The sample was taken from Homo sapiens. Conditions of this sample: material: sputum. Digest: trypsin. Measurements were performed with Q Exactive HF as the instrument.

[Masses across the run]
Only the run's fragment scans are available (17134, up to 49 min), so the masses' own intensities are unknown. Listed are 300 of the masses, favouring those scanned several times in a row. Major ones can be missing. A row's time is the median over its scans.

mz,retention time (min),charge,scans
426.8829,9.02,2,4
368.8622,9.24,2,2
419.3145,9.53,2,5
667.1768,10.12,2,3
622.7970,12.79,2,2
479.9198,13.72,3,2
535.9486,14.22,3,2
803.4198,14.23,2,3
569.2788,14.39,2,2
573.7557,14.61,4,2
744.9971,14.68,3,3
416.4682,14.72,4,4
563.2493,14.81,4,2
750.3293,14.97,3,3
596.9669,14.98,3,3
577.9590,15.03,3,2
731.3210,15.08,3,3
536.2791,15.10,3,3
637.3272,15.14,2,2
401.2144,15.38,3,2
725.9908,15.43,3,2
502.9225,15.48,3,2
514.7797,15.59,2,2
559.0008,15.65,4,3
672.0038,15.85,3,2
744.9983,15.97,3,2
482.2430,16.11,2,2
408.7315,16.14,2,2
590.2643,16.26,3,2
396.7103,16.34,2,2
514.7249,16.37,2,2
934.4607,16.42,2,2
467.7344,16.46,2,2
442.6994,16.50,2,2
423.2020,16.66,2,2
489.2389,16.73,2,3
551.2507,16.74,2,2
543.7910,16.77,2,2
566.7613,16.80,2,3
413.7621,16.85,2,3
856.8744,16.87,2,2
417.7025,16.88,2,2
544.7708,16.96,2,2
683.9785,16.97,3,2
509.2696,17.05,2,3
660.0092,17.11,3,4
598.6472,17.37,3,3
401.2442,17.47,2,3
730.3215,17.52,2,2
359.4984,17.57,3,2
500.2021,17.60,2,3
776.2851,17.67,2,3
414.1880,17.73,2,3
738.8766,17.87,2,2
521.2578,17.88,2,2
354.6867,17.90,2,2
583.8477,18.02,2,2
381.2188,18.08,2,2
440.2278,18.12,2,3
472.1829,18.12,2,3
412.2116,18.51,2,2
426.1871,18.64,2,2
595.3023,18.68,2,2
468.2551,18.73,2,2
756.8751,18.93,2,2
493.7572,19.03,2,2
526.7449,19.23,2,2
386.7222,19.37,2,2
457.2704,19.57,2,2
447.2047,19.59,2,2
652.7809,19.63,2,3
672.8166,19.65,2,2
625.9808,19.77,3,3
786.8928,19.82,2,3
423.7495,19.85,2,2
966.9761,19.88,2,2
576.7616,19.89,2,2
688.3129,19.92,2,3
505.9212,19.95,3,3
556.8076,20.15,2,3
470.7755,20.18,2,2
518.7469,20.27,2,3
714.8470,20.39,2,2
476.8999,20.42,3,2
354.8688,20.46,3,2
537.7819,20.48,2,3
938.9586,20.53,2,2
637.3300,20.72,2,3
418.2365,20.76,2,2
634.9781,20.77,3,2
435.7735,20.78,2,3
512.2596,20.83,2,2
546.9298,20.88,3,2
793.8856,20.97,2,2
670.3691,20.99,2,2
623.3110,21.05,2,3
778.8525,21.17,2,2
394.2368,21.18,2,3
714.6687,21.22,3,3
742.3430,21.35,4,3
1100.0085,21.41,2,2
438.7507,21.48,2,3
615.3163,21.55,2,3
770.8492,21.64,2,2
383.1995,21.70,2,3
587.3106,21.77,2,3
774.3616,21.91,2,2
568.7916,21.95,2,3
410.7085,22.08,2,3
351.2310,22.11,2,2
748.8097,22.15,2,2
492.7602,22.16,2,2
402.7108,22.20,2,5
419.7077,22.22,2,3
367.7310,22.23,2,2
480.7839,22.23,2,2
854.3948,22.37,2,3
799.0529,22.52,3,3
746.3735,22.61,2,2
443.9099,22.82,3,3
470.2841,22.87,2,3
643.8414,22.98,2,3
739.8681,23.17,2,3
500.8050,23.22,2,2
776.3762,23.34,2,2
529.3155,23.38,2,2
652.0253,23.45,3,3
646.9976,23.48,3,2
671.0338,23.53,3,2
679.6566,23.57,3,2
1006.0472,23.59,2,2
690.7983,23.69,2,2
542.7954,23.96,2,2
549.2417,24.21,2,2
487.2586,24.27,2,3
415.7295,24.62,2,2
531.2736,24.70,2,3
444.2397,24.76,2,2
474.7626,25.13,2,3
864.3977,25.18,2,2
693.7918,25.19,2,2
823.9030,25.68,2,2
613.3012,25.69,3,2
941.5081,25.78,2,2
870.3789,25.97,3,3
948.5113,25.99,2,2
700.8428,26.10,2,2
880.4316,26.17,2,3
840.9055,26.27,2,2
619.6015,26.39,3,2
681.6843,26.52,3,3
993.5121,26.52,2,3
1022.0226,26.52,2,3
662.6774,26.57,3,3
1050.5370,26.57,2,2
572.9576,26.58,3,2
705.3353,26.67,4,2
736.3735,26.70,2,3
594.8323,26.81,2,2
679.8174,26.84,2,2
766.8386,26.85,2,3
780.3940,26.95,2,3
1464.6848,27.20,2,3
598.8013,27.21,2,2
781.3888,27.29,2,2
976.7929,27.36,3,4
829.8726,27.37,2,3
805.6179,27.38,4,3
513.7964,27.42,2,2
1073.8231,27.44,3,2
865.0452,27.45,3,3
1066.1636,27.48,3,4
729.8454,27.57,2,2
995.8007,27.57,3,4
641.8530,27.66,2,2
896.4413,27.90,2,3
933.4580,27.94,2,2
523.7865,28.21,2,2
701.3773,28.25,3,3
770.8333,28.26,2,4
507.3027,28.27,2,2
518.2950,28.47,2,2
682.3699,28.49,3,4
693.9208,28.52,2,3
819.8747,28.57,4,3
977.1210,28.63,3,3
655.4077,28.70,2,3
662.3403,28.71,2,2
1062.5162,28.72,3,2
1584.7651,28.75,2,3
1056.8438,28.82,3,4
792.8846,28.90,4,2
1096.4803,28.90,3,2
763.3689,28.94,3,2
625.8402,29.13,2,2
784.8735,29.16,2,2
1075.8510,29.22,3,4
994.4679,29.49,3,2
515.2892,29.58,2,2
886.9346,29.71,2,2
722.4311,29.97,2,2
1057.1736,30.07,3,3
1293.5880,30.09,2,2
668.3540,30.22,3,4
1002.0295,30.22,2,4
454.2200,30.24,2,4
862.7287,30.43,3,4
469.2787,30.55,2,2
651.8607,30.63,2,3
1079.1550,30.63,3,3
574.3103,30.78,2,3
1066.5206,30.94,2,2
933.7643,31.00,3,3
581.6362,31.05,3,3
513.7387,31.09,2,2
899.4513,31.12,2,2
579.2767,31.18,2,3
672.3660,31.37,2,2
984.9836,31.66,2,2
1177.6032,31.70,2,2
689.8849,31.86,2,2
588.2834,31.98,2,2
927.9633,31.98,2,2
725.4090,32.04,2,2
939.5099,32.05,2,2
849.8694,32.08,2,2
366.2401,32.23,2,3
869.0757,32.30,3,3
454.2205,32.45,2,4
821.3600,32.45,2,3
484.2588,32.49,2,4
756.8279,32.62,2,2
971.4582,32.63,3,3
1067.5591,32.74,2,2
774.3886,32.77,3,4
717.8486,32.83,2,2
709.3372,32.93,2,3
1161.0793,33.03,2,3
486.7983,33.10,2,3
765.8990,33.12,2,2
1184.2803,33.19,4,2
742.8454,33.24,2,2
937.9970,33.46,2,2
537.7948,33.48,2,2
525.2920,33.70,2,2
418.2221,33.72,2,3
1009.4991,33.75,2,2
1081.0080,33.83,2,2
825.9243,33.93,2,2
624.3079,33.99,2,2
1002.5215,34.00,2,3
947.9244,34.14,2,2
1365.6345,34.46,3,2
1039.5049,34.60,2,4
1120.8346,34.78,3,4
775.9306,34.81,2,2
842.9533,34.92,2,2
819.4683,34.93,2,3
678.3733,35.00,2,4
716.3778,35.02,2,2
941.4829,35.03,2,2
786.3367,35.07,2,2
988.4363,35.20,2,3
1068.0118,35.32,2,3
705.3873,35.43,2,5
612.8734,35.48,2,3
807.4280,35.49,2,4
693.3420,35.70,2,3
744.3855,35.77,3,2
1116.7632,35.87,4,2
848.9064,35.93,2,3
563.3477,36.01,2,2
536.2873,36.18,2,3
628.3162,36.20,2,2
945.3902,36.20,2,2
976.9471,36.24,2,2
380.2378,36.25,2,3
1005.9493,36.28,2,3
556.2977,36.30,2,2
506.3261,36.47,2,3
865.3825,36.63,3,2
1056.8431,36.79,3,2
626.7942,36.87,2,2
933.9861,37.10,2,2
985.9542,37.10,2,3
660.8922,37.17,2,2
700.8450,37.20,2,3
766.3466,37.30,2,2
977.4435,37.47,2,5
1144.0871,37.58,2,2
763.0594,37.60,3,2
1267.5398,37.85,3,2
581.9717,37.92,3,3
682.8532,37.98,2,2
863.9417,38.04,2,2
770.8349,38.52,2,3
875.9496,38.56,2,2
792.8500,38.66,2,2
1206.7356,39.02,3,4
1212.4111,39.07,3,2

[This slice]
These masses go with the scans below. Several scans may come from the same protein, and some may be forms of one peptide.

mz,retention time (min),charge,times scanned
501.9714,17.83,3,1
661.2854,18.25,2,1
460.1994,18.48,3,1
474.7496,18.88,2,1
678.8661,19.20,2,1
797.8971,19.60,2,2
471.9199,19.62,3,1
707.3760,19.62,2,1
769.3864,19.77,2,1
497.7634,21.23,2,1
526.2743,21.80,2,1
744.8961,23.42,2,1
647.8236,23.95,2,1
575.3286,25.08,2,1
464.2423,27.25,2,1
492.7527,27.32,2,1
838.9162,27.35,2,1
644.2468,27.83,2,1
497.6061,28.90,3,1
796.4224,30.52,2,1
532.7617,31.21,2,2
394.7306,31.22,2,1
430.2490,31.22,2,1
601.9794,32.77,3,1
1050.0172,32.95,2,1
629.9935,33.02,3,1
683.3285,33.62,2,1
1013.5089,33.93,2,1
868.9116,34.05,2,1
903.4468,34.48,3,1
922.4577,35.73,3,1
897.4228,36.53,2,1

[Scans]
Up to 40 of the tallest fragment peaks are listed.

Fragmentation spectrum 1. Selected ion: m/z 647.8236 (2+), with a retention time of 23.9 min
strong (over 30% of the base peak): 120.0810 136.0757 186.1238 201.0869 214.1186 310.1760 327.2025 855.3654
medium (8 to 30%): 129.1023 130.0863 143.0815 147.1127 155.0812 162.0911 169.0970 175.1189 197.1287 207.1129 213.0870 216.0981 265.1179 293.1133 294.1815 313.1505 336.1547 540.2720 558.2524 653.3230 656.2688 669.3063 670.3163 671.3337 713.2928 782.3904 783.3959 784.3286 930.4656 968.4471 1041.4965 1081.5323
Marked peaks: 147.1127 y1+; 294.1815 y2+; 656.2688 y5+; 713.2928 y6+; 784.3286 y7+; 855.3654 y8+; 968.4471 y9+; 1081.5323 y10+; 214.1186 b2+; 327.2025 b3+; 129.1023 y1-H2O+; 130.0863 y1-NH3+; 310.1760 b3-NH3+; 186.1238 a2+; 143.0815 int. AA; 216.0981 int. AGS; 120.0810 imm. F
Hits: {"NVLLAAGSC(cam)DFK": "99%"}
Protein: Actin-related protein 2/3 complex subunit 1B (ARPC1B, O15143) (or a close relative)

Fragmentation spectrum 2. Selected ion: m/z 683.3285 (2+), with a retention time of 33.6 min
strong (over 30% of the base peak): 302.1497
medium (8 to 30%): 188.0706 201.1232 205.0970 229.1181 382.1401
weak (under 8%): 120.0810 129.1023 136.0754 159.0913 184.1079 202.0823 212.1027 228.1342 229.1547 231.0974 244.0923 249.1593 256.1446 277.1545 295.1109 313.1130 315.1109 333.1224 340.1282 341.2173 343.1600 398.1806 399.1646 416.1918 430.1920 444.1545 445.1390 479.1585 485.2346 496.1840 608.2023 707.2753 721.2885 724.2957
Marked peaks: 205.0970 y1+; 302.1497 y2+; 416.1918 y3+; 229.1181 b2+; 343.1600 b3+; 430.1920 b4+; 724.2957 b6+; 398.1806 y3-H2O+; 399.1646 y3-NH3+; 707.2753 b6-NH3+; 201.1232 a2+; 184.1079 int. NP-CO; 202.0823 int. NS; 212.1027 int. NP; 228.1342 int. IN; 244.0923 int. EN; 249.1593 int. YI-CO; 277.1545 int. YI; 295.1109 int. MY; 315.1109 int. NSM-H2O; 333.1224 int. NSM; 341.2173 int. IIN; 382.1401 int. SMY; 496.1840 int. NSMY; 136.0754 imm. Y; 159.0913 imm. W
Hits: {"VENSMYIINPW": "99%"}
Protein: Protein LEG1 homolog (LEG1, Q6P5S2)

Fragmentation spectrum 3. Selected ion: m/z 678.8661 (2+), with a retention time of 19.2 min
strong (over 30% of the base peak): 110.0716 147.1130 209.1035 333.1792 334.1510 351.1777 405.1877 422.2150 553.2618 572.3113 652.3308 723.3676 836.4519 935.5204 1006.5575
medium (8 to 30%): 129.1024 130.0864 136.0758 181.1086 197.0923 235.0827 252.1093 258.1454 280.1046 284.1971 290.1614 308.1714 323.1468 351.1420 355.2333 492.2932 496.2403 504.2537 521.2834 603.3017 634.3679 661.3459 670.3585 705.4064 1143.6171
Marked peaks: 147.1130 y1+; 333.1792 y3+; 496.2403 y4+; 553.2618 y5+; 652.3308 y6+; 723.3676 y7+; 836.4519 y8+; 935.5204 y9+; 1006.5575 y10+; 1143.6171 y11+; 572.3113 y11++; 351.1777 b3+; 422.2150 b4+; 521.2834 b5+; 634.3679 b6+; 705.4064 b7+; 129.1024 y1-H2O+; 130.0864 y1-NH3+; 258.1454 y2-H2O+; 197.0923 b2-NH3+; 334.1510 b3-NH3+; 405.1877 b4-NH3+; 504.2537 b5-NH3+; 670.3585 prec-NH3++; 181.1086 int. HA-CO; 209.1035 int. HA; 252.1093 int. NH; 284.1971 int. AVL; 308.1714 int. HAV; 323.1468 int. NHA; 355.2333 int. AVLA; 110.0716 imm. H; 136.0758 imm. Y
Hits: {"VNHAVLAVGYGEK": "98%"}
Protein: Pro-cathepsin H (CTSH, P09668)

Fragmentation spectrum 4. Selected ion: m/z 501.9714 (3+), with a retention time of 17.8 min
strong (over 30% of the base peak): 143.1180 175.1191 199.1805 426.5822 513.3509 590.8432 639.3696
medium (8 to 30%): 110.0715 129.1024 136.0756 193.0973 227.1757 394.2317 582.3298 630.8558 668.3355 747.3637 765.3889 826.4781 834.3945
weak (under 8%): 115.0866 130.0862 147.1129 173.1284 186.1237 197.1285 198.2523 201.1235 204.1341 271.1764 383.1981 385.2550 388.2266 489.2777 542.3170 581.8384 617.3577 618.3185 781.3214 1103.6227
Marked peaks: 175.1191 y1+; 385.2550 y3+; 513.3509 y4+; 826.4781 y7+; 542.3170 y9++; 590.8432 y10++; 394.2317 y10+++; 639.3696 y11++; 426.5822 y11+++; 227.1757 b2+; 271.1764 y2-NH3+; 581.8384 y10-H2O++; 582.3298 y10-NH3++; 630.8558 y11-NH3++; 199.1805 a2+; 668.3355 int. PTRPTD
Hits: {"ILPPTRPTDKPLR": "99%"}
Protein: Elongation factor 1-alpha 1 (EEF1A1, P68104) (or a close relative)

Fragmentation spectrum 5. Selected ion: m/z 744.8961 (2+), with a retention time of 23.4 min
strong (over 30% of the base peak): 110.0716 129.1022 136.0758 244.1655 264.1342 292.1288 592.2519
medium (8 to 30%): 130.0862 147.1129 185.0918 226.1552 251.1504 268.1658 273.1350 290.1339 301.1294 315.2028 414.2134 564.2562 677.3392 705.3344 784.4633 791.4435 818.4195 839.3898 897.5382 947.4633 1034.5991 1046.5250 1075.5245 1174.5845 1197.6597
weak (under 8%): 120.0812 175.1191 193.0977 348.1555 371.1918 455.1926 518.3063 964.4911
Marked peaks: 147.1129 y1+; 244.1655 y2+; 315.2028 y3+; 784.4633 y7+; 897.5382 y8+; 1034.5991 y9+; 1197.6597 y10+; 292.1288 b2+; 455.1926 b3+; 592.2519 b4+; 705.3344 b5+; 818.4195 b6+; 947.4633 b7+; 1075.5245 b8+; 1174.5845 b9+; 129.1022 y1-H2O+; 130.0862 y1-NH3+; 226.1552 y2-H2O+; 264.1342 a2+; 564.2562 a4+; 677.3392 a5+; 251.1504 int. HL; 268.1658 int. VAP; 273.1350 int. YH-CO; 301.1294 int. YH; 371.1918 int. LEQ; 414.2134 int. YHL; 110.0716 imm. H; 136.0758 imm. Y
Hits: {"(cam)-AYYHLLEQVAPK": "70%"}
Protein: Plastin-2 (LCP1, P13796), if the peptide is right

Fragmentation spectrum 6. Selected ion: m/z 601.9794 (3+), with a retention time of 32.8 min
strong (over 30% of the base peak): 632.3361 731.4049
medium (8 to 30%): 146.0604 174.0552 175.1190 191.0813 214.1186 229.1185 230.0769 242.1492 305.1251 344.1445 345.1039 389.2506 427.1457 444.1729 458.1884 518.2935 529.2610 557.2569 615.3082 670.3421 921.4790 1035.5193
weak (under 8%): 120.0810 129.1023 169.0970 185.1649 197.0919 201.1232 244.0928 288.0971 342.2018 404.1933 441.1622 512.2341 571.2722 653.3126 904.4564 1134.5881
Marked peaks: 175.1190 y1+; 389.2506 y3+; 518.2935 y4+; 632.3361 y5+; 731.4049 y6+; 921.4790 y7+; 1035.5193 y8+; 1134.5881 y9+; 214.1186 b2+; 444.1729 b4+; 557.2569 b5+; 670.3421 b6+; 615.3082 y5-NH3+; 904.4564 y7-NH3+; 197.0919 b2-NH3+; 427.1457 b4-NH3+; 653.3126 b6-NH3+; 529.2610 a5+; 201.1232 int. DI-CO; 229.1185 int. DI; 230.0769 int. ND; 244.0928 int. NE; 305.1251 int. NW(kyn); 342.2018 int. DII; 344.1445 int. DDI; 345.1039 int. NDD; 404.1933 int. VNW(kyn); 458.1884 int. NDDI
Hits: {"VNDDIIVNW(kyn)VNETLR": "90%"}
Protein: Plastin-2 (LCP1, P13796)

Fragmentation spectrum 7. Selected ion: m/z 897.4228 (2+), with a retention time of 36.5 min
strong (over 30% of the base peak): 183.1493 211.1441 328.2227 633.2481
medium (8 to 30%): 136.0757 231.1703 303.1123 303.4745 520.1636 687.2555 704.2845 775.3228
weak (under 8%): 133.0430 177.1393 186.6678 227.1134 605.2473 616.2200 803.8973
Marked peaks: 231.1703 y2+; 328.2227 y3+; 303.1123 b2+; 520.1636 b4+; 633.2481 b5+; 704.2845 b6+; 775.3228 b7+; 616.2200 b5-NH3+; 687.2555 b6-NH3+; 183.1493 int. PI-CO; 211.1441 int. PI; 133.0430 imm. C(cam); 136.0757 imm. Y
Hits: {"(cam)-NMC(cam)GLAAC(cam)ASYPIPLV": "40%"}
Protein: Pro-cathepsin H (CTSH, P09668), if the peptide is right

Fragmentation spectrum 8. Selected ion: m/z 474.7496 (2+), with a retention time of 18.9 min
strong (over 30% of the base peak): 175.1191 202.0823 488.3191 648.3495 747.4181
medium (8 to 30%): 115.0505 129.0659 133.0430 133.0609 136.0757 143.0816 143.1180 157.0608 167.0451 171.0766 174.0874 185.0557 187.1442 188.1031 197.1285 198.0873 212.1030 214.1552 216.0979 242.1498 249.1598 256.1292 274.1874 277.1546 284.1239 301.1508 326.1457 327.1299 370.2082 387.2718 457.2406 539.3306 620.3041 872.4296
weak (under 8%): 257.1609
Marked peaks: 175.1191 y1+; 274.1874 y2+; 387.2718 y3+; 488.3191 y4+; 648.3495 y5+; 747.4181 y6+; 202.0823 b2+; 301.1508 b3+; 257.1609 y2-NH3+; 185.0557 b2-NH3+; 284.1239 b3-NH3+; 174.0874 a2+; 133.0430 imm. C(cam)
Hits: {"SNVC(cam)TLVR": "99%"}
Protein: Neutrophil elastase (ELANE, P08246)

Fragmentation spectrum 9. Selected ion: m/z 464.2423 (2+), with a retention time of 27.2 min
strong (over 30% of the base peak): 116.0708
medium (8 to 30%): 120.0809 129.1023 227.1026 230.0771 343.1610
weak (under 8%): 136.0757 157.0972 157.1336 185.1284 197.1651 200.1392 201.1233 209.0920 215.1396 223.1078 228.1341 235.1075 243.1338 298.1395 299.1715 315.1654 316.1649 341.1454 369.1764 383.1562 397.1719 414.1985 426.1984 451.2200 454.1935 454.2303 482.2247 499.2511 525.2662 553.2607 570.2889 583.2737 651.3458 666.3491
Marked peaks: 116.0708 y1+; 157.0972 b2+; 499.2511 b5+; 570.2889 b6+; 227.1026 y2-H2O+; 482.2247 b5-NH3+; 553.2607 b6-NH3+; 666.3491 b7-NH3+; 129.1023 a2+; 157.1336 int. LA-CO; 185.1284 int. LA; 200.1392 int. NL-CO; 215.1396 int. LE-CO; 228.1341 int. NL; 230.0771 int. DN; 243.1338 int. LE; 299.1715 int. NLA; 343.1610 int. DNL; 414.1985 int. DNLA
Hits: {"GVDNLALEP": "95%"}
Protein: Small integral membrane protein 22 (SMIM22, K7EJ46)

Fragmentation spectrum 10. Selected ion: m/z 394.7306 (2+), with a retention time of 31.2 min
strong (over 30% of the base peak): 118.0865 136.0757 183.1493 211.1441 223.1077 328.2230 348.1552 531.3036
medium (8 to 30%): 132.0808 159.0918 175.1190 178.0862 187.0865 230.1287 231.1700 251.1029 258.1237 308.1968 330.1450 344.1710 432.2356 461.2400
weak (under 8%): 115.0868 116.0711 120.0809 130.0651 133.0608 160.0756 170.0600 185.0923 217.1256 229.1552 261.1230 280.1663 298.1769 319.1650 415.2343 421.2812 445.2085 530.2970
Marked peaks: 118.0865 y1+; 231.1700 y2+; 328.2230 y3+; 251.1029 b2+; 348.1552 b3+; 461.2400 b4+; 330.1450 b3-H2O+; 223.1077 a2+; 183.1493 int. PI-CO; 211.1441 int. PI; 261.1230 int. YP; 308.1968 int. PIP; 421.2812 int. PIPL; 136.0757 imm. Y
Hits: {"SYPIPLV": "95%"}
Protein: Pro-cathepsin H (CTSH, P09668)

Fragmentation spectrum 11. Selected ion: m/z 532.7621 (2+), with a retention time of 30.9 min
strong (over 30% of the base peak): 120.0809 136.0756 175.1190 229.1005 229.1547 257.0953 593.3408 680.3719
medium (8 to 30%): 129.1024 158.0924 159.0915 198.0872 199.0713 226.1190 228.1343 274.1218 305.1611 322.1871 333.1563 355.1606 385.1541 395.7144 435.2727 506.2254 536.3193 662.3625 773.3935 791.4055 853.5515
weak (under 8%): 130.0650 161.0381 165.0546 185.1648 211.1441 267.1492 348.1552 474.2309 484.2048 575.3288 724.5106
Marked peaks: 175.1190 y1+; 322.1871 y2+; 435.2727 y3+; 536.3193 y4+; 593.3408 y5+; 680.3719 y6+; 791.4055 y7+; 274.1218 b2+; 385.1541 b3+; 158.0924 y1-NH3+; 305.1611 y2-NH3+; 575.3288 y5-H2O+; 662.3625 y6-H2O+; 773.3935 y7-H2O+; 199.0713 int. Q(-nh3)S; 120.0809 imm. F
Hits: {"C(cam)LQ(-nh3)SGTLFR": "75%"}
Protein: Calpain-1 catalytic subunit (CAPN1, P07384), if the peptide is right

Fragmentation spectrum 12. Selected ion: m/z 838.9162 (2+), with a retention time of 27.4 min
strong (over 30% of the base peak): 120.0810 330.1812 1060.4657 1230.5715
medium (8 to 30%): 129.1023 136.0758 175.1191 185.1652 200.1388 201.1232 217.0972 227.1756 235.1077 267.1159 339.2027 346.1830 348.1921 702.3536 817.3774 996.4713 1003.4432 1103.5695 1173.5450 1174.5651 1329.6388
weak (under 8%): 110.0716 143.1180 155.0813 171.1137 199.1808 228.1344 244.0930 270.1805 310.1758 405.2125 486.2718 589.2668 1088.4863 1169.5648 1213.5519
Marked peaks: 175.1191 y1+; 346.1830 y3+; 589.2668 y5+; 702.3536 y6+; 817.3774 y7+; 1003.4432 y9+; 1060.4657 y10+; 1173.5450 y11+; 1230.5715 y12+; 1329.6388 y13+; 235.1077 b2+; 348.1921 b3+; 1213.5519 y12-NH3+; 217.0972 b2-H2O+; 330.1812 b3-H2O+; 486.2718 b5-H2O+; 143.1180 int. GI-CO; 171.1137 int. GI; 200.1388 int. LN-CO; 201.1232 int. SL; 228.1344 int. LN; 244.0930 int. NE; 270.1805 int. LVG; 120.0810 imm. F
Hits: {"FSLVGIGGQ(deam)DLNEGNR": "98%"}
Protein: Plastin-2 (LCP1, P13796)

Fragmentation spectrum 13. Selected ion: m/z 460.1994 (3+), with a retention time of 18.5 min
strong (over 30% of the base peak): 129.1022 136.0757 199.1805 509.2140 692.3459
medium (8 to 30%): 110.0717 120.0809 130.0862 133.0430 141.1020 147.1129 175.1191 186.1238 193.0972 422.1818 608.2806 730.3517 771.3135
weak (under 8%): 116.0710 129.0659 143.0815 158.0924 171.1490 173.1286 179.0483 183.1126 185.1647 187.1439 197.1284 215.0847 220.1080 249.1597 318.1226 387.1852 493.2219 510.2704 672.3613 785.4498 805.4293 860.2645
Marked peaks: 175.1191 y1+; 422.1818 y3+; 509.2140 y4+; 608.2806 y5+; 186.1238 b1+; 493.2219 b3+; 771.3135 b5+; 158.0924 y1-NH3+; 318.1226 y2-NH3+; 120.0809 imm. F; 133.0430 imm. C(cam); 136.0757 imm. Y
Hits: {"(cam)-KFC(cam)YDVSSC(cam)R": "70%", "K(cam)FC(cam)YDVSSC(cam)R": "5%"}
The site of the modification is ambiguous.
Protein: Protein LEG1 homolog (LEG1, Q6P5S2), if the peptide is right

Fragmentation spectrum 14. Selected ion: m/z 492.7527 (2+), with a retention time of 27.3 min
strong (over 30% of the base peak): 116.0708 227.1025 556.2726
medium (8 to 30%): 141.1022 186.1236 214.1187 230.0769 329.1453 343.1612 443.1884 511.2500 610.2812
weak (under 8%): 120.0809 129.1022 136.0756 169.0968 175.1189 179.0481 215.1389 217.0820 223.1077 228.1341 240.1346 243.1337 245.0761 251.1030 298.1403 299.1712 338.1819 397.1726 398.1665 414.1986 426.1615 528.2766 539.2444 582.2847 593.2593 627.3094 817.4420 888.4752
Relative to scan 9, this peptide measures about 57.02 Da heavier. The peaks in common include scan 9's y1+. Shifted by that mass: that scan's b2+ to 214.1187, b5+ to 556.2726, b6+ to 627.3094.
Marked peaks: 116.0708 y1+; 214.1187 b2+; 329.1453 b3+; 443.1884 b4+; 556.2726 b5+; 627.3094 b6+; 227.1025 y2-H2O+; 426.1615 b4-NH3+; 539.2444 b5-NH3+; 610.2812 b6-NH3+; 186.1236 a2+; 528.2766 a5+; 215.1389 int. LE-CO; 228.1341 int. NL; 230.0769 int. DN; 243.1337 int. LE; 299.1712 int. NLA; 343.1612 int. DNL; 414.1986 int. DNLA
Hits: {"(cam)-GVDNLALEP": "70%"}
Protein: Small integral membrane protein 22 (SMIM22, K7EJ46), if the peptide is right

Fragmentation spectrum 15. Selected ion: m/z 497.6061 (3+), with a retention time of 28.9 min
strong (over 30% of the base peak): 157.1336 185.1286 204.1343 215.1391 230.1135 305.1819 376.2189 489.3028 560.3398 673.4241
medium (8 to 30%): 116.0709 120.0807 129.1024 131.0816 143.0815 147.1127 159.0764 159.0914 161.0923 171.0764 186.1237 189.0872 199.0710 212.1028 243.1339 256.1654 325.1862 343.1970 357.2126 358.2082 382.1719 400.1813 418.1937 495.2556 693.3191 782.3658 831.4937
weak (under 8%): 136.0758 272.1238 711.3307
Marked peaks: 147.1127 y1+; 204.1343 y2+; 305.1819 y3+; 376.2189 y4+; 489.3028 y5+; 560.3398 y6+; 673.4241 y7+; 831.4937 y9+; 189.0872 b2+; 418.1937 b5+; 129.1024 y1-H2O+; 186.1237 y2-H2O+; 358.2082 y4-H2O+; 171.0764 b2-H2O+; 272.1238 b3-H2O+; 400.1813 b5-H2O+; 161.0923 a2+; 131.0816 int. TG-CO; 157.1336 int. AL-CO; 159.0764 int. TG; 185.1286 int. AL; 212.1028 int. TGA-H2O; 215.1391 int. LE-CO; 230.1135 int. TGA; 243.1339 int. LE; 256.1654 int. AIA; 343.1970 int. TGAL; 357.2126 int. AIAT
Hits: {"STTGALESAIAIATGK": "99%"}
Protein: Pro-cathepsin H (CTSH, P09668)

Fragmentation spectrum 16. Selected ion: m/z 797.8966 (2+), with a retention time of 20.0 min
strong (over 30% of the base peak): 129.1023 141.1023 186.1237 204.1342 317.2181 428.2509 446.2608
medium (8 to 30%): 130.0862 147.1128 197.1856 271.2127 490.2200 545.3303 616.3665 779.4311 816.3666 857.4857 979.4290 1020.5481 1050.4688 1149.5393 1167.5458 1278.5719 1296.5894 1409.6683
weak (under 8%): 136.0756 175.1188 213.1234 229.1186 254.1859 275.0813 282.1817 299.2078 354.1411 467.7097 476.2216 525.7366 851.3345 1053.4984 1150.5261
Marked peaks: 147.1128 y1+; 204.1342 y2+; 317.2181 y3+; 446.2608 y4+; 545.3303 y5+; 616.3665 y6+; 779.4311 y7+; 1053.4984 y9+; 1167.5458 y10+; 1296.5894 y11+; 1409.6683 y12+; 186.1237 b1+; 299.2078 b2+; 428.2509 b3+; 816.3666 b6+; 979.4290 b7+; 490.2200 b7++; 1050.4688 b8+; 525.7366 b8++; 1149.5393 b9+; 1278.5719 b10+; 129.1023 y1-H2O+; 130.0862 y1-NH3+; 1150.5261 y10-NH3+; 282.1817 b2-NH3+; 271.2127 a2+; 229.1186 int. VE; 275.0813 int. NC(cam); 136.0756 imm. Y
Hits: {"(cam)-KLENC(cam)NYAVELGK": "85%"}
Protein: Plastin-2 (LCP1, P13796) (or a close relative)

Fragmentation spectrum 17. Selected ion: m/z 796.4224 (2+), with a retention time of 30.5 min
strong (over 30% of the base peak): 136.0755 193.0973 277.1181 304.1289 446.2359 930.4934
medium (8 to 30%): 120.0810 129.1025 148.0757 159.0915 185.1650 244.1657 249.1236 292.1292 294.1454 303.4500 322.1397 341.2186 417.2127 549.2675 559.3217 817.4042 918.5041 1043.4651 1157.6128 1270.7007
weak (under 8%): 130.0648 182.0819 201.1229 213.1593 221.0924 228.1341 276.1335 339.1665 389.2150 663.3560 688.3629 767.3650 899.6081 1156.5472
Marked peaks: 389.2150 y4+; 446.2359 y5+; 559.3217 y6+; 688.3629 y7+; 817.4042 y8+; 930.4934 y9+; 1157.6128 y11+; 1270.7007 y12+; 221.0924 b1+; 322.1397 b2+; 549.2675 b4+; 129.1025 y1-H2O+; 304.1289 b2-H2O+; 417.2127 b3-H2O+; 193.0973 a1+; 294.1454 a2+; 228.1341 int. LN; 341.2186 int. LNI; 136.0755 imm. Y
Hits: {"(cam)-YTLNILEEIGGGQK": "85%"}
Protein: Plastin-2 (LCP1, P13796)

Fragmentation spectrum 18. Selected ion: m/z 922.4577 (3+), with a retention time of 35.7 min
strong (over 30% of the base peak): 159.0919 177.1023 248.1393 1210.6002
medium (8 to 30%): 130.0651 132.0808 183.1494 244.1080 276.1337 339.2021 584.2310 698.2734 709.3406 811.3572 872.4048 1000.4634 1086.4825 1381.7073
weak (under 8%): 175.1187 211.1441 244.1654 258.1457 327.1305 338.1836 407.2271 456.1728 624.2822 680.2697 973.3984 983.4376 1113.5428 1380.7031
Marked peaks: 175.1187 y1+; 338.1836 y2+; 709.3406 y5+; 872.4048 y6+; 1000.4634 y7+; 1113.5428 y8+; 1210.6002 y9+; 1380.7031 y11+; 276.1337 b2+; 973.3984 b8+; 1086.4825 b9+; 983.4376 y7-NH3+; 177.1023 a1+; 248.1393 a2+; 183.1494 int. LP-CO; 211.1441 int. LP; 244.1080 int. WG; 327.1305 int. PDN; 339.2021 int. PLQ; 456.1728 int. PDNE; 584.2310 int. PDNEQ; 698.2734 int. PDNEQN; 159.0919 imm. W
Hits: {"(cam)-FAPDNEQNILWGLPLQYGWQYR": "35%"}
Protein: Protein LEG1 homolog (LEG1, Q6P5S2), if the peptide is right

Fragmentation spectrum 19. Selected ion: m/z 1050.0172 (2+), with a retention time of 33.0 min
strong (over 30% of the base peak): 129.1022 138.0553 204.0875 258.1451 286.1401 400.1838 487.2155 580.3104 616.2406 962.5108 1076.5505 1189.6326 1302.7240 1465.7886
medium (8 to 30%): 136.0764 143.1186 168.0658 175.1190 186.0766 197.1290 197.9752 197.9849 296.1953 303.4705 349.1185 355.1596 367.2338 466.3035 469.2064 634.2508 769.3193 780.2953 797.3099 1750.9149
Marked peaks: 175.1190 y1+; 580.3104 y4+; 962.5108 y7+; 1076.5505 y8+; 1189.6326 y9+; 1302.7240 y10+; 1465.7886 y11+; 286.1401 b2+; 400.1838 b3+; 487.2155 b4+; 634.2508 b5+; 797.3099 b6+; 469.2064 b4-H2O+; 616.2406 b5-H2O+; 780.2953 b6-NH3+; 129.1022 a1+; 258.1451 a2+; 769.3193 a6+; 349.1185 int. NSM(ox); 136.0764 imm. Y
Hits: {"(cam)-VENSM(ox)YIINPWVYLER": "75%"}
Protein: Protein LEG1 homolog (LEG1, Q6P5S2), if the peptide is right

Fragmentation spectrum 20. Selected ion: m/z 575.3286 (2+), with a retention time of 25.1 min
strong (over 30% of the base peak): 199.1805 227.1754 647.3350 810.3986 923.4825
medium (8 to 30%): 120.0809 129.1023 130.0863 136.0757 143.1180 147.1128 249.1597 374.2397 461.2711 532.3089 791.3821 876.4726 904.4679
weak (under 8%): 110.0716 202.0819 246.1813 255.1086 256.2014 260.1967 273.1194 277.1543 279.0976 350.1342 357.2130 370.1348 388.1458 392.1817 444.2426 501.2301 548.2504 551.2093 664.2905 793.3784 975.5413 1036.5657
Marked peaks: 147.1128 y1+; 246.1813 y2+; 810.3986 y8+; 923.4825 y9+; 1036.5657 y10+; 227.1754 b2+; 129.1023 y1-H2O+; 130.0863 y1-NH3+; 357.2130 y3-H2O+; 793.3784 y8-NH3+; 199.1805 a2+; 202.0819 int. SGG; 120.0809 imm. F
Hits: {"IIIFSSGGEVK": "99%"}
Protein: E3 ubiquitin-protein ligase TTC3 (TTC3, P53804)

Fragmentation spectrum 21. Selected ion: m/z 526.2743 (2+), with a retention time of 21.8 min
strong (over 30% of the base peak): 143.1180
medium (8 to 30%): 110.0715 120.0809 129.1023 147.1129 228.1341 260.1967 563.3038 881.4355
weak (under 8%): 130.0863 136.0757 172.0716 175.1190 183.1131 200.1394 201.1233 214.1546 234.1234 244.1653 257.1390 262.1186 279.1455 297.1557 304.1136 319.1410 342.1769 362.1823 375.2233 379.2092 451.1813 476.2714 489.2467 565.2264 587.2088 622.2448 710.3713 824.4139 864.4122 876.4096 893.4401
Marked peaks: 147.1129 y1+; 260.1967 y2+; 375.2233 y3+; 476.2714 y4+; 563.3038 y5+; 710.3713 y6+; 824.4139 y7+; 881.4355 y8+; 228.1341 b2+; 342.1769 b3+; 489.2467 b4+; 129.1023 y1-H2O+; 130.0863 y1-NH3+; 864.4122 y8-NH3+; 143.1180 a1+; 200.1394 a2+; 172.0716 int. GN; 234.1234 int. NF-CO; 262.1186 int. NF; 304.1136 int. STD; 319.1410 int. GNF; 451.1813 int. FSTD; 120.0809 imm. F
Hits: {"(cam)-IGNFSTDIK": "85%"}
Protein: Plastin-2 (LCP1, P13796)

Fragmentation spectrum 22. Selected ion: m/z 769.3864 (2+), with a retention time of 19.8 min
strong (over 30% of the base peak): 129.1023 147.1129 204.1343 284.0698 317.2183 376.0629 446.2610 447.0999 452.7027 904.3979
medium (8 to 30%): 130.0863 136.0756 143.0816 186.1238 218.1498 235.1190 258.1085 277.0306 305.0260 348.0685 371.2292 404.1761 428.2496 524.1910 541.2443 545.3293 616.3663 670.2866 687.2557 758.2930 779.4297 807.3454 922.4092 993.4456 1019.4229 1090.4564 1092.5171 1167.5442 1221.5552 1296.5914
Compared with scan 16, the neutral mass is about 57.02 Da lighter. Shared peaks include scan 16's y2+, y3+, y4+, y5+, y6+, y7+, y10+ and y11+. Moved by the same mass: that scan's b3+ to 371.2292, b7+ to 922.4092, b8+ to 993.4456, b9+ to 1092.5171, b10+ to 1221.5552.
Marked peaks: 147.1129 y1+; 204.1343 y2+; 317.2183 y3+; 446.2610 y4+; 545.3293 y5+; 616.3663 y6+; 779.4297 y7+; 1167.5442 y10+; 1296.5914 y11+; 371.2292 b3+; 922.4092 b7+; 993.4456 b8+; 1092.5171 b9+; 1221.5552 b10+; 129.1023 y1-H2O+; 130.0863 y1-NH3+; 186.1238 y2-H2O+; 428.2496 y4-H2O+; 904.3979 b7-H2O+; 452.7027 b7-H2O++; 136.0756 imm. Y
Hits: {"KLENC(cam)NYAVELGK": "80%", "KIENC(cam)NYAVELGK": "15%"}
The sequence fits with Ile and with Leu.
Protein: Plastin-2 (LCP1, P13796) (or a close relative)

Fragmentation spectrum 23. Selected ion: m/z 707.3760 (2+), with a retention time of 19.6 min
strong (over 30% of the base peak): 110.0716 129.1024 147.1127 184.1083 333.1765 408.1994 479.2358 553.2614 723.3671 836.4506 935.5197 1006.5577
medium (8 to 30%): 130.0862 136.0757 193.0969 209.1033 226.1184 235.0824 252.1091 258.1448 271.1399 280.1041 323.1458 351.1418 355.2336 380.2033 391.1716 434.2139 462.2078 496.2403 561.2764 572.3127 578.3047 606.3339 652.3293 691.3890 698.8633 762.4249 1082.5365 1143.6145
Relative to scan 3, this peptide measures about 57.02 Da heavier. The peaks in common include that scan's y5+, y6+, y7+, y8+, y9+, y10+, y11+ and y11++. Shifted by that mass: that scan's b3+ to 408.1994, b4+ to 479.2358, b5+ to 578.3047, b6+ to 691.3890, b7+ to 762.4249.
Marked peaks: 147.1127 y1+; 333.1765 y3+; 496.2403 y4+; 553.2614 y5+; 652.3293 y6+; 723.3671 y7+; 836.4506 y8+; 935.5197 y9+; 1006.5577 y10+; 1143.6145 y11+; 572.3127 y11++; 271.1399 b2+; 408.1994 b3+; 479.2358 b4+; 578.3047 b5+; 691.3890 b6+; 762.4249 b7+; 130.0862 y1-NH3+; 258.1448 y2-H2O+; 391.1716 b3-NH3+; 462.2078 b4-NH3+; 561.2764 b5-NH3+; 129.1024 a1+; 380.2033 a3+; 698.8633 prec-NH3++; 209.1033 int. HA; 252.1091 int. NH; 323.1458 int. NHA; 355.2336 int. AVLA; 110.0716 imm. H; 136.0757 imm. Y
Hits: {"(cam)-VNHAVLAVGYGEK": "70%"}
Protein: Pro-cathepsin H (CTSH, P09668), if the peptide is right

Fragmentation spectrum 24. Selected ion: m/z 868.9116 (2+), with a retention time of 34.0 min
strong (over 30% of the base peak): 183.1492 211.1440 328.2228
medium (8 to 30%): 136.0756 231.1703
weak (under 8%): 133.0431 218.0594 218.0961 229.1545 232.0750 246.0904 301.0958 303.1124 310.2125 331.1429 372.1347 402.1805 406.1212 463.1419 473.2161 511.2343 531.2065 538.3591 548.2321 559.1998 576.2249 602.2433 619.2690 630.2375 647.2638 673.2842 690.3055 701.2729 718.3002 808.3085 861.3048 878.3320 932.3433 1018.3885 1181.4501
Marked peaks: 231.1703 y2+; 328.2228 y3+; 538.3591 y5+; 246.0904 b2+; 406.1212 b3+; 463.1419 b4+; 576.2249 b5+; 647.2638 b6+; 718.3002 b7+; 878.3320 b8+; 310.2125 y3-H2O+; 559.1998 b5-NH3+; 630.2375 b6-NH3+; 701.2729 b7-NH3+; 861.3048 b8-NH3+; 932.3433 b9-NH3+; 1018.3885 b10-H2O+; 1181.4501 b11-H2O+; 218.0961 a2+; 548.2321 a5+; 619.2690 a6+; 690.3055 a7+; 183.1492 int. PI-CO; 211.1440 int. PI; 218.0594 int. C(cam)G; 232.0750 int. AC(cam); 303.1124 int. AAC(cam); 331.1429 int. C(cam)GL; 402.1805 int. C(cam)GLA; 133.0431 imm. C(cam); 136.0756 imm. Y
Hits: {"NMC(cam)GLAAC(cam)ASYPIPLV": "99%"}
Protein: Pro-cathepsin H (CTSH, P09668)

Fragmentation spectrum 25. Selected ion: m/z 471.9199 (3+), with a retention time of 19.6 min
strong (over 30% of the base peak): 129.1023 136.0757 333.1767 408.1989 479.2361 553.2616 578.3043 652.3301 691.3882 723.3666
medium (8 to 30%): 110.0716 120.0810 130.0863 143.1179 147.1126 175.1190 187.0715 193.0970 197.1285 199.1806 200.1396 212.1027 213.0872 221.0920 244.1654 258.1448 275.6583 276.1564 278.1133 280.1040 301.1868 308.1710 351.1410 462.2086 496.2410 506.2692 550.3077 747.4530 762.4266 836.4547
Relative to scan 3, this peptide measures about 57.02 Da heavier. Recurring here: that scan's y1+, y3+, y4+, y5+, y6+, y7+ and y8+. Shifted by that mass: scan 3's b3+ to 408.1989, b4+ to 479.2361, b5+ to 578.3043, b6+ to 691.3882, b7+ to 762.4266.
Marked peaks: 147.1126 y1+; 276.1564 y2+; 333.1767 y3+; 496.2410 y4+; 553.2616 y5+; 652.3301 y6+; 723.3666 y7+; 836.4547 y8+; 408.1989 b3+; 479.2361 b4+; 578.3043 b5+; 691.3882 b6+; 762.4266 b7+; 130.0863 y1-NH3+; 258.1448 y2-H2O+; 462.2086 b4-NH3+; 129.1023 a1+; 550.3077 a5+; 187.0715 int. GE; 193.0970 int. GY-CO; 221.0920 int. GY; 278.1133 int. GYG; 308.1710 int. HAV; 110.0716 imm. H; 136.0757 imm. Y
Hits: {"(cam)-VNHAVLAVGYGEK": "65%", "VNH(cam)AVLAVGYGEK": "5%"}
The site of the modification is ambiguous.
Protein: Pro-cathepsin H (CTSH, P09668), if the peptide is right

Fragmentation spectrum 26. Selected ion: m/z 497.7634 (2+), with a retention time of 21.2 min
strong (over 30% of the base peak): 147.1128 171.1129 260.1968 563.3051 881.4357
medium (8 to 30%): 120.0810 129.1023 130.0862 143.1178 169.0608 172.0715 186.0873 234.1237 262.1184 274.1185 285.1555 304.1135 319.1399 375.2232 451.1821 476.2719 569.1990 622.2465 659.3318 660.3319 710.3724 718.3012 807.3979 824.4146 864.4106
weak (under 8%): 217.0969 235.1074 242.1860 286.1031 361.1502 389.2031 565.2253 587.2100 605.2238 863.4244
Relative to scan 21, the neutral mass is about 57.02 Da lighter. Shared peaks include scan 21's y1+, y2+, y3+, y4+, y5+, y6+, y7+ and y8+. Moved by the same mass: scan 21's b2+ to 171.1129, b3+ to 285.1555.
Marked peaks: 147.1128 y1+; 260.1968 y2+; 375.2232 y3+; 476.2719 y4+; 563.3051 y5+; 710.3724 y6+; 824.4146 y7+; 881.4357 y8+; 171.1129 b2+; 285.1555 b3+; 129.1023 y1-H2O+; 130.0862 y1-NH3+; 242.1860 y2-H2O+; 863.4244 y8-H2O+; 864.4106 y8-NH3+; 718.3012 b7-NH3+; 143.1178 a2+; 172.0715 int. GN; 217.0969 int. FS-H2O; 234.1237 int. NF-CO; 235.1074 int. FS; 262.1184 int. NF; 286.1031 int. STD-H2O; 304.1135 int. STD; 319.1399 int. GNF; 451.1821 int. FSTD; 120.0810 imm. F
Hits: {"IGNFSTDIK": "99%"}
Protein: Plastin-2 (LCP1, P13796)

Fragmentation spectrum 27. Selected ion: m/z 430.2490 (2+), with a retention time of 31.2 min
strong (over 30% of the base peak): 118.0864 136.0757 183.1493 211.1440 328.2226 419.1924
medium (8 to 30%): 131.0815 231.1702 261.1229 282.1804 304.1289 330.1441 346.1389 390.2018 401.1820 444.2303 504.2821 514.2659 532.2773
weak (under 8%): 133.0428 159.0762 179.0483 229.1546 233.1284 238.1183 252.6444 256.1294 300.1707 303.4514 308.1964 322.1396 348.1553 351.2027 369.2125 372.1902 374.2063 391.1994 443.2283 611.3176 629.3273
Relative to scan 10, the neutral mass is about 71.04 Da heavier. Shared peaks include that scan's y1+, y2+ and y3+. Shifted by that mass: scan 10's b2+ to 322.1396 (b3+ here), b3+ to 419.1924 (b4+ here), b4+ to 532.2773 (b5+ here).
Marked peaks: 118.0864 y1+; 231.1702 y2+; 328.2226 y3+; 159.0762 b2+; 322.1396 b3+; 419.1924 b4+; 532.2773 b5+; 629.3273 b6+; 304.1289 b3-H2O+; 401.1820 b4-H2O+; 514.2659 b5-H2O+; 611.3176 b6-H2O+; 131.0815 a2+; 391.1994 a4+; 504.2821 a5+; 183.1493 int. PI-CO; 211.1440 int. PI; 233.1284 int. YP-CO; 261.1229 int. YP; 308.1964 int. PIP; 330.1441 int. SYP-H2O; 348.1553 int. SYP; 374.2063 int. YPI; 136.0757 imm. Y
Hits: {"ASYPIPLV": "99%"}
Protein: Pro-cathepsin H (CTSH, P09668)

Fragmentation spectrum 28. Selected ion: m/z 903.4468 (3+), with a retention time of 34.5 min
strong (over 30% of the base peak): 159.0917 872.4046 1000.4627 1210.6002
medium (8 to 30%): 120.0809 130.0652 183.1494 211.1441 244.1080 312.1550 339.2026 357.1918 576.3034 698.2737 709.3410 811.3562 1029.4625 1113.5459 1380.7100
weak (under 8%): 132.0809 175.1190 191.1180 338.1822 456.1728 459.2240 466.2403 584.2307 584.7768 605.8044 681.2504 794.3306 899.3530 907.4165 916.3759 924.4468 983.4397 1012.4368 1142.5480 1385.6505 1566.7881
Marked peaks: 175.1190 y1+; 338.1822 y2+; 466.2403 y3+; 709.3410 y5+; 872.4046 y6+; 1000.4627 y7+; 1113.5459 y8+; 1210.6002 y9+; 605.8044 y9++; 1380.7100 y11+; 1566.7881 y12+; 916.3759 b8+; 1029.4625 b9+; 1142.5480 b10+; 1385.6505 b12+; 983.4397 y7-NH3+; 899.3530 b8-NH3+; 1012.4368 b9-NH3+; 191.1180 a2+; 183.1494 int. LP-CO; 211.1441 int. LP; 244.1080 int. WG; 339.2026 int. PLQ; 357.1918 int. LWG; 456.1728 int. PDNE; 584.2307 int. PDNEQ; 698.2737 int. PDNEQN; 120.0809 imm. F; 159.0917 imm. W
Hits: {"FAPDNEQNILWGLPLQYGWQYR": "99%"}
Protein: Protein LEG1 homolog (LEG1, Q6P5S2)

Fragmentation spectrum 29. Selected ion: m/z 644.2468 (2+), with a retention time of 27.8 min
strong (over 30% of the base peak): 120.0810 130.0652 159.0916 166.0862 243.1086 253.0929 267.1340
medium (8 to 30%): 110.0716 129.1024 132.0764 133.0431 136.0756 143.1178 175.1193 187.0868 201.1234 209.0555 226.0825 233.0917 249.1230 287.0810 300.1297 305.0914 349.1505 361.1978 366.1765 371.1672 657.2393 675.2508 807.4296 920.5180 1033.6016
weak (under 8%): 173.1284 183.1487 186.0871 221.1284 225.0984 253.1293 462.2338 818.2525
Marked peaks: 166.0862 y1+; 267.1340 y2+; 243.1086 b2+; 300.1297 b3+; 371.1672 b4+; 675.2508 b7+; 249.1230 y2-H2O+; 225.0984 b2-H2O+; 226.0825 b2-NH3+; 657.2393 b7-H2O+; 818.2525 b8-NH3+; 186.0871 int. QG; 287.0810 int. C(cam)GS-H2O; 305.0914 int. C(cam)GS; 120.0810 imm. F; 133.0431 imm. C(cam); 159.0916 imm. W
Hits: {"NQGAC(cam)GSC(cam)WTF": "99%"}
Protein: Pro-cathepsin H (CTSH, P09668)

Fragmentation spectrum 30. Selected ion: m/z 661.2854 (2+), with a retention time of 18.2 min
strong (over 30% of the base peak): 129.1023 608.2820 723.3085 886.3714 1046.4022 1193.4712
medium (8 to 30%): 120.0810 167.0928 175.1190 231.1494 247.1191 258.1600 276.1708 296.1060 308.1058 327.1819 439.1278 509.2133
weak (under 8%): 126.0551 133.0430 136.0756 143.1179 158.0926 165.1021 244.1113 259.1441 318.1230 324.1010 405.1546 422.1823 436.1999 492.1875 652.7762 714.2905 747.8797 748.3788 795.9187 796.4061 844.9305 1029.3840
Marked peaks: 175.1190 y1+; 422.1823 y3+; 509.2133 y4+; 608.2820 y5+; 723.3085 y6+; 886.3714 y7+; 1046.4022 y8+; 1193.4712 y9+; 276.1708 b2+; 436.1999 b3+; 714.2905 b5+; 158.0926 y1-NH3+; 318.1230 y2-NH3+; 405.1546 y3-NH3+; 492.1875 y4-NH3+; 1029.3840 y8-NH3+; 258.1600 b2-H2O+; 259.1441 b2-NH3+; 652.7762 prec-NH3++; 296.1060 int. C(cam)Y-CO; 308.1058 int. FC(cam); 324.1010 int. C(cam)Y; 439.1278 int. C(cam)YD; 120.0810 imm. F; 133.0430 imm. C(cam); 136.0756 imm. Y
Hits: {"KFC(cam)YDVSSC(cam)R": "99%"}
Protein: Protein LEG1 homolog (LEG1, Q6P5S2)

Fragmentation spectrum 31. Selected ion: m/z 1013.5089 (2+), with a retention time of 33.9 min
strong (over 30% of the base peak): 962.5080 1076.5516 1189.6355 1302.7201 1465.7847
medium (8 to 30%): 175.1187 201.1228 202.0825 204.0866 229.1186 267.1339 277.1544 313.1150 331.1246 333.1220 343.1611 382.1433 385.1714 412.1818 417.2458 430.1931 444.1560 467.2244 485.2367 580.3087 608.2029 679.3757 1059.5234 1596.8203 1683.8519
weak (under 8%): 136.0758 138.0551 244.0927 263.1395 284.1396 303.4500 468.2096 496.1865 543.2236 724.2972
Relative to scan 2, the neutral mass is about 660.36 Da heavier. Recurring here: that scan's b2+, b3+, b4+ and b6+. Shifted by that mass: that scan's y2+ to 962.5080 (y7+ here), y3+ to 1076.5516 (y8+ here).
Marked peaks: 175.1187 y1+; 417.2458 y3+; 580.3087 y4+; 679.3757 y5+; 962.5080 y7+; 1076.5516 y8+; 1189.6355 y9+; 1302.7201 y10+; 1465.7847 y11+; 1596.8203 y12+; 1683.8519 y13+; 229.1186 b2+; 343.1611 b3+; 430.1931 b4+; 724.2972 b6+; 1059.5234 y8-NH3+; 412.1818 b4-H2O+; 543.2236 b5-H2O+; 201.1228 a2+; 202.0825 int. NS; 244.0927 int. EN; 263.1395 int. VY; 277.1544 int. YI; 284.1396 int. PW; 313.1150 int. ENS-H2O; 331.1246 int. ENS; 333.1220 int. NSM; 382.1433 int. SMY; 496.1865 int. NSMY; 136.0758 imm. Y
Hits: {"VENSMYIINPWVYLER": "99%"}
Protein: Protein LEG1 homolog (LEG1, Q6P5S2)

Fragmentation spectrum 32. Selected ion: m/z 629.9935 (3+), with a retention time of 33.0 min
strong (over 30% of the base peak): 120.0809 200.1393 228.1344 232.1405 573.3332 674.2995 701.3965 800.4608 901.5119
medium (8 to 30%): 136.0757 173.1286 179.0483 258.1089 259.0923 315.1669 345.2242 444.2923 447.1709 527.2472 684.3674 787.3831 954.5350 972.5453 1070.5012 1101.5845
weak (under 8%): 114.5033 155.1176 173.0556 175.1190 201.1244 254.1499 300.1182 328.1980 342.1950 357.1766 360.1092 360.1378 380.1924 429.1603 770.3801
Marked peaks: 175.1190 y1+; 232.1405 y2+; 345.2242 y3+; 444.2923 y4+; 573.3332 y5+; 701.3965 y6+; 800.4608 y7+; 901.5119 y8+; 972.5453 y9+; 1101.5845 y10+; 228.1344 b2+; 315.1669 b3+; 674.2995 b6+; 787.3831 b7+; 328.1980 y3-NH3+; 684.3674 y6-NH3+; 342.1950 y6-H2O++; 954.5350 y9-H2O+; 527.2472 b5-H2O+; 1070.5012 b10-H2O+; 200.1393 a2+; 173.1286 int. TV-CO; 201.1244 int. TV; 258.1089 int. QE; 259.0923 int. EE; 357.1766 int. VQE; 360.1378 int. TEE; 447.1709 int. STEE
Hits: {"(cam)-AVSTEELEATVQEVLGR": "70%"}
Protein: Small integral membrane protein 22 (SMIM22, K7EJ46), if the peptide is right

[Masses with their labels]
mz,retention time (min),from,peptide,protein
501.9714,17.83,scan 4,ILPPTRPTDKPLR,EEF1A1 (or a close relative)
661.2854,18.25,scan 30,KFC(cam)YDVSSC(cam)R,LEG1
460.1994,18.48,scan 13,(cam)-KFC(cam)YDVSSC(cam)R (uncertain),"LEG1, if the peptide is right"
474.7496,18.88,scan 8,SNVC(cam)TLVR,ELANE
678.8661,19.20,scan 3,VNHAVLAVGYGEK,CTSH
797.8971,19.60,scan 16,(cam)-KLENC(cam)NYAVELGK,LCP1 (or a close relative)
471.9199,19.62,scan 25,(cam)-VNHAVLAVGYGEK (uncertain),"CTSH, if the peptide is right"
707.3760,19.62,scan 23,(cam)-VNHAVLAVGYGEK (uncertain),"CTSH, if the peptide is right"
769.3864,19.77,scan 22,KLENC(cam)NYAVELGK (I or L uncertain),LCP1 (or a close relative)
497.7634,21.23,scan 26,IGNFSTDIK,LCP1
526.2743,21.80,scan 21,(cam)-IGNFSTDIK,LCP1
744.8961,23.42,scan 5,(cam)-AYYHLLEQVAPK (uncertain),"LCP1, if the peptide is right"
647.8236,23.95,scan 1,NVLLAAGSC(cam)DFK,ARPC1B (or a close relative)
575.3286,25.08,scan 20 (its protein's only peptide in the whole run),IIIFSSGGEVK,TTC3 (rests on one peptide)
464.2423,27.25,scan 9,GVDNLALEP,SMIM22
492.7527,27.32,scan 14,(cam)-GVDNLALEP (uncertain),"SMIM22, if the peptide is right"
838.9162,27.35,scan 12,FSLVGIGGQ(deam)DLNEGNR,LCP1
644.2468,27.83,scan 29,NQGAC(cam)GSC(cam)WTF,CTSH
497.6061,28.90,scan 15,STTGALESAIAIATGK,CTSH
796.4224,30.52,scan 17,(cam)-YTLNILEEIGGGQK,LCP1
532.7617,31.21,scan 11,C(cam)LQ(-nh3)SGTLFR (uncertain),"CAPN1, if the peptide is right"
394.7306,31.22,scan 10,SYPIPLV,CTSH
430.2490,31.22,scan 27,ASYPIPLV,CTSH
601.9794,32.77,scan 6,VNDDIIVNW(kyn)VNETLR,LCP1
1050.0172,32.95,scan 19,(cam)-VENSM(ox)YIINPWVYLER (uncertain),"LEG1, if the peptide is right"
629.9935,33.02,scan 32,(cam)-AVSTEELEATVQEVLGR (uncertain),"SMIM22, if the peptide is right"
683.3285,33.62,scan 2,VENSMYIINPW,LEG1
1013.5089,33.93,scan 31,VENSMYIINPWVYLER,LEG1
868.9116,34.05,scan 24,NMC(cam)GLAAC(cam)ASYPIPLV,CTSH
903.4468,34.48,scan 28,FAPDNEQNILWGLPLQYGWQYR,LEG1
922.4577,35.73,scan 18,(cam)-FAPDNEQNILWGLPLQYGWQYR (only a guess),"LEG1, if the peptide is right"
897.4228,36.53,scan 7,(cam)-NMC(cam)GLAAC(cam)ASYPIPLV (only a guess),"CTSH, if the peptide is right"

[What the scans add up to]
- Scans 2, 28, 30 and 31: 4 peptides of Protein LEG1 homolog (LEG1, Q6P5S2). These scans cover residues 45-60, 78-99 and 167-176 of its 330 residues. Scans 13, 18 and 19 may belong here too.
- Scans 3, 10, 15, 24, 27 and 29: 6 peptides of Pro-cathepsin H (CTSH, P09668). These scans cover residues 134-160, 279-291 and 320-335 of its 335 residues. Scans 7, 23 and 25 may belong here too.
- Scans 6, 12, 16, 17, 21, 22 and 26: 5 peptides of Plastin-2 (LCP1, P13796). These scans cover residues 286-294, 456-468, 473-488 and 502-530 of its 627 residues. 1 of the peptides could also come from a close relative. Scan 5 may belong here too.